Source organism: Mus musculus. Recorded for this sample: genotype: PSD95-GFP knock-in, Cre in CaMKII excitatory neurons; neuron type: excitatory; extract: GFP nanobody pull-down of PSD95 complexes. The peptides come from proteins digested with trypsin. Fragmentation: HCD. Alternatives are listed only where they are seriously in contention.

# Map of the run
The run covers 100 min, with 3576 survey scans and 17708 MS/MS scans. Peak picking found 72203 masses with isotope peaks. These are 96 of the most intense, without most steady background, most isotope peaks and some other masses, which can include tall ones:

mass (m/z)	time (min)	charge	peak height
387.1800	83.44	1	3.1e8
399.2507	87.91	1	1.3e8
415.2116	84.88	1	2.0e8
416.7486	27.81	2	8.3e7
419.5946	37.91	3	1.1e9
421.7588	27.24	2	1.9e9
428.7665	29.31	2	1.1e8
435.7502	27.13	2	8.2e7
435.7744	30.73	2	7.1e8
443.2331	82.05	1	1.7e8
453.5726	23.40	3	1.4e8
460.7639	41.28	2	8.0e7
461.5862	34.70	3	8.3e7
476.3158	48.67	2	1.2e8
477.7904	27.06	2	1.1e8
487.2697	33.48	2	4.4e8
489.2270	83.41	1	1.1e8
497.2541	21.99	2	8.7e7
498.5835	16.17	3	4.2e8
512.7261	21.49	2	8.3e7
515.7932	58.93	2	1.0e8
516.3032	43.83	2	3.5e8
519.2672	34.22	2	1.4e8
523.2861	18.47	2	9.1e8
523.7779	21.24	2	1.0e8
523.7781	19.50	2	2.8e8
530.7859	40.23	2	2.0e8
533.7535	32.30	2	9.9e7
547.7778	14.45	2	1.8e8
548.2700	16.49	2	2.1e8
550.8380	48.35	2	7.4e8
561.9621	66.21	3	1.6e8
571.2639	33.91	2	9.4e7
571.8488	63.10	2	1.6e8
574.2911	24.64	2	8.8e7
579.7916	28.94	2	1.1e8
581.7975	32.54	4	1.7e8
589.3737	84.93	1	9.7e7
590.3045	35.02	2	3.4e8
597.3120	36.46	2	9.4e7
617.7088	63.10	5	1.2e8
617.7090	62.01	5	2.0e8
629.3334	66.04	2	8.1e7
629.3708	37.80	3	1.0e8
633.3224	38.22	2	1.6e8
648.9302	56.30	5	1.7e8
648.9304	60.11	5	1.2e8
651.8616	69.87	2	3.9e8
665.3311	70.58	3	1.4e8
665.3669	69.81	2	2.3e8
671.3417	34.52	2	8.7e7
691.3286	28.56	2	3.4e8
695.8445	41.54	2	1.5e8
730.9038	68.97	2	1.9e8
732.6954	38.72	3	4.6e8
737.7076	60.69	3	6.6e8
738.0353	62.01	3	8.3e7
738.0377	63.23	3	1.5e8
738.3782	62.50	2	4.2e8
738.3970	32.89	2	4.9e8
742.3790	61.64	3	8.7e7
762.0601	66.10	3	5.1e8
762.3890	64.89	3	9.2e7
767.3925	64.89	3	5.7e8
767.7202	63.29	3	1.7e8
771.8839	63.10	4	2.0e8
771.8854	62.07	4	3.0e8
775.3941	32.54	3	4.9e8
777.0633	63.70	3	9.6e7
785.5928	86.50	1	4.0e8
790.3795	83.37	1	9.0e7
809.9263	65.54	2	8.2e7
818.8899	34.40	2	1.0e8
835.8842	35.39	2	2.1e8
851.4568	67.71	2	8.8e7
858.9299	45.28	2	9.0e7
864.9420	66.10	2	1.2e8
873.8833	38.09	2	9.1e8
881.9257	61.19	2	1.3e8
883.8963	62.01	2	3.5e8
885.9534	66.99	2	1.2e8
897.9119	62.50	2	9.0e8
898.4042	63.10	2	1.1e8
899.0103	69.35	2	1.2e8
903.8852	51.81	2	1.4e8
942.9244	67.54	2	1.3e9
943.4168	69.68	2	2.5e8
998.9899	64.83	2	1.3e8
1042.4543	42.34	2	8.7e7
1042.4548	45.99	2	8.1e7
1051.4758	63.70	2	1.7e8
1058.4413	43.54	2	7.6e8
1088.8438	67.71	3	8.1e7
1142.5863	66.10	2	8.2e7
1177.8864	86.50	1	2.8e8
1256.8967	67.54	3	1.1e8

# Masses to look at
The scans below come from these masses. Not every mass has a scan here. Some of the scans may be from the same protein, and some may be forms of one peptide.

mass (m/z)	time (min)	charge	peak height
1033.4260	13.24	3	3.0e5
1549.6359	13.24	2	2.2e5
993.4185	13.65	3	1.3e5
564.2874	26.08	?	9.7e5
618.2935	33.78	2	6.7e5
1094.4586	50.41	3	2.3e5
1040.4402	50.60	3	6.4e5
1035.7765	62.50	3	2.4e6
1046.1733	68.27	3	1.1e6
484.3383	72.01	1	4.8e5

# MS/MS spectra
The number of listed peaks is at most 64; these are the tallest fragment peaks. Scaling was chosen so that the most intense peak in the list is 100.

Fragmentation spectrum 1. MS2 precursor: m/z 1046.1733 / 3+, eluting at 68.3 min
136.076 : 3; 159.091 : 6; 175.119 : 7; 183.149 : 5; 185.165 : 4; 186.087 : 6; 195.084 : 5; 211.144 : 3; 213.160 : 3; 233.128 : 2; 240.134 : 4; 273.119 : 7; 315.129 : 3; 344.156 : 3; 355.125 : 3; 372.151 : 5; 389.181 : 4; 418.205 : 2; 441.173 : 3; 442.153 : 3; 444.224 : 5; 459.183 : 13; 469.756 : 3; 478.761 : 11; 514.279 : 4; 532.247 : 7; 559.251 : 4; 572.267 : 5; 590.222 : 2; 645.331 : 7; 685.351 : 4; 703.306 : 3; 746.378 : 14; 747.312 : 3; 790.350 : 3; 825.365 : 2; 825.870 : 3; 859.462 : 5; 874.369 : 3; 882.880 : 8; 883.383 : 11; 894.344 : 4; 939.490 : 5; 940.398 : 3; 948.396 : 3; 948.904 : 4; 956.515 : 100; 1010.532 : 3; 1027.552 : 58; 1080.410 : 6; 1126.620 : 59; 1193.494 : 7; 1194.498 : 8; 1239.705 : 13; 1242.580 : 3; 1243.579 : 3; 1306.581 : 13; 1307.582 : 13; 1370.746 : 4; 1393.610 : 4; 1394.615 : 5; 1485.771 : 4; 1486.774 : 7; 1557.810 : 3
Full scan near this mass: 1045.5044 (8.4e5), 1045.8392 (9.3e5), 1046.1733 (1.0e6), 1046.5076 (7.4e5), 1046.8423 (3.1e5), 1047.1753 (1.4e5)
Peaks accounted for:
m/z 175.119: y1 +R
m/z 418.205: y3 +NE
m/z 532.247: y4 +N
m/z 645.331: y5 +I
m/z 746.378: y6 +T
m/z 859.462: y7 +L
m/z 956.515: y8 +P
m/z 478.761: y8^2
m/z 1027.552: y9 +A
m/z 514.279: y9^2
m/z 1126.620: y10 +V
m/z 1239.705: y11 +I
m/z 1370.746: y12 +M
m/z 1485.771: y13 +D
m/z 444.224: b3 +KEW
m/z 559.251: b4 +N[+0.9840]
m/z 894.344: b7 +GM[+15.9949]M
m/z 1080.410: b9 +GE
m/z 1193.494: b10 +L
m/z 1306.581: b11 +L
m/z 1393.610: b12 +S
m/z 825.365: b15^2 +GQA
m/z 882.880: b16^2 +D
m/z 948.396: b17^2 +M
m/z 939.490: y8-NH3
m/z 469.756: y8-H2O^2
m/z 1010.532: y9-NH3
m/z 240.134: b2-H2O
m/z 1242.580: b11-CH4SO
m/z 874.369: b16-NH3^2
m/z 183.149: internal PL-CO
m/z 185.165: internal IV-CO
m/z 186.087: internal GQ
m/z 211.144: internal PL
m/z 213.160: internal IV
m/z 273.119: internal SGQ
m/z 315.129: internal QAD
m/z 344.156: internal SGQA
m/z 372.151: internal GQAD
m/z 159.091: immonium W
m/z 825.870: b15^2 M+1
m/z 883.383: b16^2 M+1
m/z 948.904: b17^2 M+1
m/z 1194.498: b10 M+1
m/z 1243.579: b11-CH4SO M+1
m/z 1307.582: b11 M+1
m/z 1394.615: b12 M+1
m/z 1486.774: y13 M+1
Call: KEWN[+0.9840]GM[+15.9949]MGELLSGQADMIVAPLTINNER via the M+2 peak, 0.90
Source protein: Glutamate receptor ionotropic, NMDA 1 (Grin1, P35438)

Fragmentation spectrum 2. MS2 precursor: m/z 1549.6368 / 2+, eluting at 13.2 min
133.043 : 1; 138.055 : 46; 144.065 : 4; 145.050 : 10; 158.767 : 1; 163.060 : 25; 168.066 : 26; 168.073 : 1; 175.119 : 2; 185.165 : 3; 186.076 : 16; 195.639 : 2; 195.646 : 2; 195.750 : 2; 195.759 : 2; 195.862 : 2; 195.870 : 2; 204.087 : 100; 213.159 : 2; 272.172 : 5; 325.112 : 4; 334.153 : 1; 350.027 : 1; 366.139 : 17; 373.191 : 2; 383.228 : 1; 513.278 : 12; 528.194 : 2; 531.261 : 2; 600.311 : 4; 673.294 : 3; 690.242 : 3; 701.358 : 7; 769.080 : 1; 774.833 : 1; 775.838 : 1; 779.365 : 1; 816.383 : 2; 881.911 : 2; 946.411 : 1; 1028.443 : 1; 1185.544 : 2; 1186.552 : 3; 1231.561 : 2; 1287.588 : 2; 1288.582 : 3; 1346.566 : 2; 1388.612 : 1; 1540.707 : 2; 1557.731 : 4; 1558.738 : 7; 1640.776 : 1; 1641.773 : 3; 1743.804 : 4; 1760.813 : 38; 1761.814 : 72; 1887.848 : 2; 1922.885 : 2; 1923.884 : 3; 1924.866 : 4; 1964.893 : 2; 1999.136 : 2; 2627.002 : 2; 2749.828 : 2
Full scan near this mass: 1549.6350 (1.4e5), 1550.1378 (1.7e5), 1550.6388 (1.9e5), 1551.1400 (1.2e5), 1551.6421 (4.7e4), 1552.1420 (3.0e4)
Peaks accounted for:
m/z 175.119: y1 +R
m/z 272.172: y2 +P
m/z 513.278: y5 +PGS
m/z 600.311: y6 +S
m/z 701.358: y7 +T
m/z 816.383: y8 +D
m/z 1185.544: y12
m/z 673.294: y13^2 +C[+57.0215]
m/z 213.159: b2 +VI
m/z 373.191: b3 +C[+57.0215]
m/z 531.261: b5 +TG
m/z 1028.443: b10-NH3
m/z 185.165: a2
m/z 138.055: HexNAc fragment oxonium
m/z 144.065: HexNAc fragment oxonium
m/z 168.066: HexNAc-2H2O oxonium
m/z 186.076: HexNAc-H2O oxonium
m/z 204.087: HexNAc oxonium
m/z 366.139: HexHexNAc oxonium
m/z 528.194: Hex2HexNAc oxonium
m/z 779.365: Y0^2
m/z 1557.731: Y0
m/z 1760.813: Y1
m/z 133.043: immonium C(cam)
m/z 1558.738: Y0 M+1
m/z 1761.814: Y1 M+1
Call: VIC[+57.0215]TGPN[+1540.5285]DTSPGSPR, 0.90
Source protein: Glutamate receptor ionotropic, NMDA 1 (Grin1, P35438)

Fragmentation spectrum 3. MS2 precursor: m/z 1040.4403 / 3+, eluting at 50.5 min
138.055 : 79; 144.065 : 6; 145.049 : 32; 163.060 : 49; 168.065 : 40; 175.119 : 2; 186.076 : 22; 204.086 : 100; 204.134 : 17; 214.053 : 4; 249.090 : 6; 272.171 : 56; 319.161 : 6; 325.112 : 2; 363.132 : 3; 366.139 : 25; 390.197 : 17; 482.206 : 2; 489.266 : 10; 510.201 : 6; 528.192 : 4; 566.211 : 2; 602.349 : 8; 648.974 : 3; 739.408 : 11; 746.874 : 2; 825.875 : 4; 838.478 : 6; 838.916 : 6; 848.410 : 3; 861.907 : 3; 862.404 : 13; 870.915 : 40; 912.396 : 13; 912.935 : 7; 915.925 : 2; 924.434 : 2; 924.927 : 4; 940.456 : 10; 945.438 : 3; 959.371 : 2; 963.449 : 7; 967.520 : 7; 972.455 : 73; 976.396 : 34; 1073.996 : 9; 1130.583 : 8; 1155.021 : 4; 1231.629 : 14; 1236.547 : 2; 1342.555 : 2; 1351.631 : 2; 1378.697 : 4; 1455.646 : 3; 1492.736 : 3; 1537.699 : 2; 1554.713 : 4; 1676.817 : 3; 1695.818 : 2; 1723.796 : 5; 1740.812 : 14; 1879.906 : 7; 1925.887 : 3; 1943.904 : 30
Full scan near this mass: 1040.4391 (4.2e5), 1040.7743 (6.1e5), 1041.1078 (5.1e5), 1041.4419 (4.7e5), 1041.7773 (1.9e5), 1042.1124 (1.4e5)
Peaks accounted for:
m/z 204.134: y2 +GK
m/z 319.161: y3 +D
m/z 390.197: y4 +A
m/z 489.266: y5 +V
m/z 602.349: y6 +L
m/z 739.408: y7 +H
m/z 838.478: y8 +V
m/z 967.520: y9 +E
m/z 1130.583: y10 +Y
m/z 1231.629: y11 +T
m/z 1378.697: y12 +F
m/z 1492.736: y13 +N
m/z 746.874: y13^2
m/z 249.090: b2 +TM[+15.9949]
m/z 363.132: b3 +N
m/z 510.201: b4 +F
m/z 1351.631: b11
m/z 1537.699: b13 +AD
m/z 482.206: a4
m/z 138.055: HexNAc fragment oxonium
m/z 144.065: HexNAc fragment oxonium
m/z 168.065: HexNAc-2H2O oxonium
m/z 186.076: HexNAc-H2O oxonium
m/z 204.086: HexNAc oxonium
m/z 366.139: HexHexNAc oxonium
m/z 528.192: Hex2HexNAc oxonium
m/z 870.915: Y0^2
m/z 972.455: Y1^2
m/z 1073.996: Y2^2
m/z 1155.021: Y3^2
m/z 1740.812: Y0
m/z 1943.904: Y1
Call: TM[+15.9949]N[+1378.4757]FTYEVHLVADGK, 0.90
Source protein: Glutamate receptor ionotropic, NMDA 1 (Grin1, P35438)

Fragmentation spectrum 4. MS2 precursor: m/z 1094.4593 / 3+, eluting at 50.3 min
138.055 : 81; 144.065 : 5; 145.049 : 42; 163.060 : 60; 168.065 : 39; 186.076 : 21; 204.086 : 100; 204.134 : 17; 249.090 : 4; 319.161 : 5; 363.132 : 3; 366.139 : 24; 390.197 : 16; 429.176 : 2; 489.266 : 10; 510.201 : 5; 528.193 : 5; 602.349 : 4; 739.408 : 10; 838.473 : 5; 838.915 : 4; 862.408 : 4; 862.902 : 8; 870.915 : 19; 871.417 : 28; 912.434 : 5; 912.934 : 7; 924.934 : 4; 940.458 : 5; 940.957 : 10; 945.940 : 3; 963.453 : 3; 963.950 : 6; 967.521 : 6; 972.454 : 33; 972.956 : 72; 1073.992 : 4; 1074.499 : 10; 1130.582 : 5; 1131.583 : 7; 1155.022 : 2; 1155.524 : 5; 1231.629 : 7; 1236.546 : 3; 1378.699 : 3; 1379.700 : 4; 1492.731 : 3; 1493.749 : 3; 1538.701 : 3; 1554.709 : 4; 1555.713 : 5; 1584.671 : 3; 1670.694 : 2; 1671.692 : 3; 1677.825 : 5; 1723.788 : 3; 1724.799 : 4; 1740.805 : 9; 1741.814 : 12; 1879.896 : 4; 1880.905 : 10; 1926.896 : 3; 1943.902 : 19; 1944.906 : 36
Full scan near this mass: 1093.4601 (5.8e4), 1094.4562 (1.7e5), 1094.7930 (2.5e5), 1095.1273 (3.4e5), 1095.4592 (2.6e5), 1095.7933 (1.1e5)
Peaks accounted for:
m/z 204.134: y2 +GK
m/z 319.161: y3 +D
m/z 390.197: y4 +A
m/z 489.266: y5 +V
m/z 602.349: y6 +L
m/z 739.408: y7 +H
m/z 838.473: y8 +V
m/z 967.521: y9 +E
m/z 1130.582: y10 +Y
m/z 1231.629: y11 +T
m/z 1378.699: y12 +F
m/z 1492.731: y13 +N
m/z 249.090: b2 +TM[+15.9949]
m/z 363.132: b3 +N
m/z 510.201: b4 +F
m/z 138.055: HexNAc fragment oxonium
m/z 144.065: HexNAc fragment oxonium
m/z 168.065: HexNAc-2H2O oxonium
m/z 186.076: HexNAc-H2O oxonium
m/z 204.086: HexNAc oxonium
m/z 366.139: HexHexNAc oxonium
m/z 528.193: Hex2HexNAc oxonium
m/z 870.915: Y0^2
m/z 972.454: Y1^2
m/z 1073.992: Y2^2
m/z 1155.022: Y3^2
m/z 1943.902: Y1
m/z 871.417: Y0^2 M+1
m/z 972.956: Y1^2 M+1
m/z 1131.583: y10 M+1
m/z 1155.524: Y3^2 M+1
m/z 1379.700: y12 M+1
m/z 1944.906: Y1 M+1
Call: TM[+15.9949]N[+1540.5285]FTYEVHLVADGK, 0.90
Source protein: Glutamate receptor ionotropic, NMDA 1 (Grin1, P35438)

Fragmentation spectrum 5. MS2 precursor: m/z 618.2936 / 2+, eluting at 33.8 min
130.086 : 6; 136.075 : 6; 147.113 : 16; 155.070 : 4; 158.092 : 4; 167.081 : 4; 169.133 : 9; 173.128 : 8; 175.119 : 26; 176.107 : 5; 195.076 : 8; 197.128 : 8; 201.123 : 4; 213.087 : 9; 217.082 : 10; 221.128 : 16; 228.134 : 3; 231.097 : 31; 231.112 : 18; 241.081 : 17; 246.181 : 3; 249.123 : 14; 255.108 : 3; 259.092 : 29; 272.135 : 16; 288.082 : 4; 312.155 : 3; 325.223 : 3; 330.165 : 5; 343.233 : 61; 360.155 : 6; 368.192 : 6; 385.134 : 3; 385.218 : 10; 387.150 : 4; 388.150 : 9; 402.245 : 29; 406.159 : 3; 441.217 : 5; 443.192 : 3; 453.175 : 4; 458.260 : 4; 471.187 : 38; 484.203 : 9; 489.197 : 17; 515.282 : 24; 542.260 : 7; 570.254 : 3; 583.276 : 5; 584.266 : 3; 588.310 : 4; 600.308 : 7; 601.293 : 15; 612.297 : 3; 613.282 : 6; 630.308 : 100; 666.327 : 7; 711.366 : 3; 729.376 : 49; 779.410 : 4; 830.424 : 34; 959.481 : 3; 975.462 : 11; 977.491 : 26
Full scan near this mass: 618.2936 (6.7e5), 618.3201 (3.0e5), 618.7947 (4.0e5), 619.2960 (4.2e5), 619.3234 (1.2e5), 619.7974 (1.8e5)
Peaks accounted for:
m/z 147.113: y1 +K
m/z 246.181: y2 +V
m/z 343.233: y3 +P
m/z 458.260: y4 +D
m/z 515.282: y5 +G
m/z 630.308: y6 +N[+0.9840]
m/z 729.376: y7 +V
m/z 830.424: y8 +T
m/z 977.491: y9 +F
m/z 259.092: b2 +EE
m/z 406.159: b3 +F
m/z 130.086: y1-NH3
m/z 325.223: y3-H2O
m/z 612.297: y6-H2O
m/z 613.282: y6-NH3
m/z 711.366: y7-H2O
m/z 959.481: y9-H2O
m/z 241.081: b2-H2O
m/z 388.150: b3-H2O
m/z 489.197: b4-H2O
m/z 231.097: a2
m/z 169.133: internal PV-CO
m/z 173.128: internal TV-CO
m/z 197.128: internal PV
m/z 201.123: internal TV
m/z 213.087: internal DP
m/z 221.128: internal FT-CO
m/z 231.112: internal FT-H2O
m/z 249.123: internal FT
m/z 288.082: internal N[+0.9840]GD
m/z 312.155: internal DPV
m/z 385.134: internal N[+0.9840]GDP
m/z 387.150: internal VN[+0.9840]GD
Call: EEFTVN[+0.9840]GDPVK, 0.99
Source protein: Glutamate receptor ionotropic, NMDA 1 (Grin1, P35438)

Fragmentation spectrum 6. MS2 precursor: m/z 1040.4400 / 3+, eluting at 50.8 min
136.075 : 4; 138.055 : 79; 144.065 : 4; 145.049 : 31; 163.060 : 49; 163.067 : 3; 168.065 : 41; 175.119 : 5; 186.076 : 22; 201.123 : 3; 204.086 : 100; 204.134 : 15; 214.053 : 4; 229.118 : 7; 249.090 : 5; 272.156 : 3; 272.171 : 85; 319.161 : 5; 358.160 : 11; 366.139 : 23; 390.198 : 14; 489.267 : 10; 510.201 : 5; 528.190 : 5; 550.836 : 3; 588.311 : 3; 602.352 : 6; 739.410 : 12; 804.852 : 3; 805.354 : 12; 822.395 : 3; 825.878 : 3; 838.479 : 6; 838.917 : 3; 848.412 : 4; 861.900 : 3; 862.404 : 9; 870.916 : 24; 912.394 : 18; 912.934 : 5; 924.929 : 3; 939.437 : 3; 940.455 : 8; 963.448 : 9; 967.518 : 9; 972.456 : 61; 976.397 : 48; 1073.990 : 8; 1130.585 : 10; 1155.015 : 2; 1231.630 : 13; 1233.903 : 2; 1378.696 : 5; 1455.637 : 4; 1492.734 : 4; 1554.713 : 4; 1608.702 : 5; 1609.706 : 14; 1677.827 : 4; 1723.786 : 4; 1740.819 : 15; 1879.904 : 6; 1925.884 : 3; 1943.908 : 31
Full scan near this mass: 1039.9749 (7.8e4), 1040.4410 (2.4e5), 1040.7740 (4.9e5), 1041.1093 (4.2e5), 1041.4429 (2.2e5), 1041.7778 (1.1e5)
Peaks accounted for:
m/z 204.134: y2 +GK
m/z 319.161: y3 +D
m/z 390.198: y4 +A
m/z 489.267: y5 +V
m/z 602.352: y6 +L
m/z 739.410: y7 +H
m/z 838.479: y8 +V
m/z 967.518: y9 +E
m/z 1130.585: y10 +Y
m/z 1231.630: y11 +T
m/z 1378.696: y12 +F
m/z 1492.734: y13 +N
m/z 249.090: b2 +TM[+15.9949]
m/z 510.201: b4 +NF
m/z 138.055: HexNAc fragment oxonium
m/z 144.065: HexNAc fragment oxonium
m/z 168.065: HexNAc-2H2O oxonium
m/z 186.076: HexNAc-H2O oxonium
m/z 204.086: HexNAc oxonium
m/z 366.139: HexHexNAc oxonium
m/z 528.190: Hex2HexNAc oxonium
m/z 870.916: Y0^2
m/z 972.456: Y1^2
m/z 1073.990: Y2^2
m/z 1155.015: Y3^2
m/z 1740.819: Y0
m/z 1943.908: Y1
m/z 201.123: internal EV-CO
m/z 229.118: internal EV
m/z 136.075: immonium Y
Call: TM[+15.9949]N[+1378.4757]FTYEVHLVADGK, 0.90
Source protein: Glutamate receptor ionotropic, NMDA 1 (Grin1, P35438)

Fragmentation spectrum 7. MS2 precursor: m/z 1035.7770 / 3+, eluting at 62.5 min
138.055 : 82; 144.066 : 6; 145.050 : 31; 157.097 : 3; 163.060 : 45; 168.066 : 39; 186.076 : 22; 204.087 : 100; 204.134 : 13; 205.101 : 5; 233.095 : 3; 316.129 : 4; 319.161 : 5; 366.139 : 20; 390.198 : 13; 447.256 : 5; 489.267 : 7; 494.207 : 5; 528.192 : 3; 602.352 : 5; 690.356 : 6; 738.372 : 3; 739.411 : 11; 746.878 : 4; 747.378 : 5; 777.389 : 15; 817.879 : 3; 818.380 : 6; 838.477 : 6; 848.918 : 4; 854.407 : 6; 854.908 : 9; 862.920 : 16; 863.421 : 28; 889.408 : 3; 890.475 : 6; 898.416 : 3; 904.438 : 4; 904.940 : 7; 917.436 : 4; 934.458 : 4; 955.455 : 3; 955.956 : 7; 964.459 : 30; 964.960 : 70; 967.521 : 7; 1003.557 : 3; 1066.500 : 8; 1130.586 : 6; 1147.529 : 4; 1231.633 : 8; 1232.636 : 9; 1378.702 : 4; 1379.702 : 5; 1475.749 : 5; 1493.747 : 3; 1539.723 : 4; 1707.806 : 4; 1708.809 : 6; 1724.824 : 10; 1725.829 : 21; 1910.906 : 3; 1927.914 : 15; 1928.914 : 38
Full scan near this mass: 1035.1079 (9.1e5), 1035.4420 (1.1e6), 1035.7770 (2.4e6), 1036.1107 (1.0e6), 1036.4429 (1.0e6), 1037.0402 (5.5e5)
Peaks accounted for:
m/z 204.134: y2 +GK
m/z 319.161: y3 +D
m/z 390.198: y4 +A
m/z 489.267: y5 +V
m/z 602.352: y6 +L
m/z 739.411: y7 +H
m/z 838.477: y8 +V
m/z 967.521: y9 +E
m/z 1130.586: y10 +Y
m/z 1231.633: y11 +T
m/z 1378.702: y12 +F
m/z 746.878: y13^2 +N
m/z 233.095: b2 +TM
m/z 494.207: b4 +NF
m/z 205.101: a2
m/z 138.055: HexNAc fragment oxonium
m/z 144.066: HexNAc fragment oxonium
m/z 168.066: HexNAc-2H2O oxonium
m/z 186.076: HexNAc-H2O oxonium
m/z 204.087: HexNAc oxonium
m/z 366.139: HexHexNAc oxonium
m/z 528.192: Hex2HexNAc oxonium
m/z 862.920: Y0^2
m/z 964.459: Y1^2
m/z 1724.824: Y0
m/z 1927.914: Y1
m/z 747.378: y13^2 M+1
m/z 863.421: Y0^2 M+1
m/z 964.960: Y1^2 M+1
m/z 1232.636: y11 M+1
m/z 1379.702: y12 M+1
m/z 1725.829: Y0 M+1
m/z 1928.914: Y1 M+1
Call: TMN[+1378.4757]FTYEVHLVADGK via the M+2 peak, 0.90
Source protein: Glutamate receptor ionotropic, NMDA 1 (Grin1, P35438)

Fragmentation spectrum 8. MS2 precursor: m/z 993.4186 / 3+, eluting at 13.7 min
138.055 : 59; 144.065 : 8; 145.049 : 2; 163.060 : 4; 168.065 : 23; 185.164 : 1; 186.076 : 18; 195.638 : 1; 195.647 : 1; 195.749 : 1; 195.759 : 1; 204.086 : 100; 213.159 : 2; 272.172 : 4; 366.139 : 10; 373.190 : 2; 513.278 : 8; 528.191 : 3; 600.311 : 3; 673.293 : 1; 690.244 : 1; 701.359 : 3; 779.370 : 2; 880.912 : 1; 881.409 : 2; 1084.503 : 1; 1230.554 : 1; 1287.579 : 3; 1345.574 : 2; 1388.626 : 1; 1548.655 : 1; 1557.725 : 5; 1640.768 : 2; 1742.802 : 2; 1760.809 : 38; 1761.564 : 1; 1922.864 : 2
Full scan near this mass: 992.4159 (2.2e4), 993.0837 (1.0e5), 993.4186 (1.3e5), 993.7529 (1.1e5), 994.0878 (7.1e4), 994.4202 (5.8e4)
Peaks accounted for:
m/z 272.172: y2 +PR
m/z 513.278: y5 +PGS
m/z 600.311: y6 +S
m/z 701.359: y7 +T
m/z 1084.503: y11
m/z 1345.574: y13 +C[+57.0215]T
m/z 673.293: y13^2
m/z 213.159: b2 +VI
m/z 373.190: b3 +C[+57.0215]
m/z 185.164: a2
m/z 138.055: HexNAc fragment oxonium
m/z 144.065: HexNAc fragment oxonium
m/z 168.065: HexNAc-2H2O oxonium
m/z 186.076: HexNAc-H2O oxonium
m/z 204.086: HexNAc oxonium
m/z 366.139: HexHexNAc oxonium
m/z 528.191: Hex2HexNAc oxonium
m/z 779.370: Y0^2
m/z 880.912: Y1^2
m/z 1557.725: Y0
m/z 1760.809: Y1
m/z 881.409: Y1^2 M+1
Call: VIC[+57.0215]TGPN[+1419.5022]DTSPGSPR via the M+1 peak, 0.90
Source protein: Glutamate receptor ionotropic, NMDA 1 (Grin1, P35438)

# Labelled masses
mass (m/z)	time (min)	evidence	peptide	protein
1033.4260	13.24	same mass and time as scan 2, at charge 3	VIC[+57.0215]TGPN[+1540.5285]DTSPGSPR	Grin1
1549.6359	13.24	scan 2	VIC[+57.0215]TGPN[+1540.5285]DTSPGSPR	Grin1
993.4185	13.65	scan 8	VIC[+57.0215]TGPN[+1419.5022]DTSPGSPR via the M+1 peak	Grin1
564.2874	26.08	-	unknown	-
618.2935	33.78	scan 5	EEFTVN[+0.9840]GDPVK	Grin1
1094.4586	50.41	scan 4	TM[+15.9949]N[+1540.5285]FTYEVHLVADGK	Grin1
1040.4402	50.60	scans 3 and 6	TM[+15.9949]N[+1378.4757]FTYEVHLVADGK	Grin1
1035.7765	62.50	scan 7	TMN[+1378.4757]FTYEVHLVADGK via the M+2 peak	Grin1
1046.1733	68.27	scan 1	KEWN[+0.9840]GM[+15.9949]MGELLSGQADMIVAPLTINNER via the M+2 peak	Grin1
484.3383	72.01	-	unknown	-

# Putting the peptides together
- Scans 1, 2, 3, 4, 5, 6, 7 and 8: 4 peptides of Glutamate receptor ionotropic, NMDA 1 (Grin1, P35438). These scans cover residues 422-432, 434-448, 469-483 and 496-523 of its 938 residues.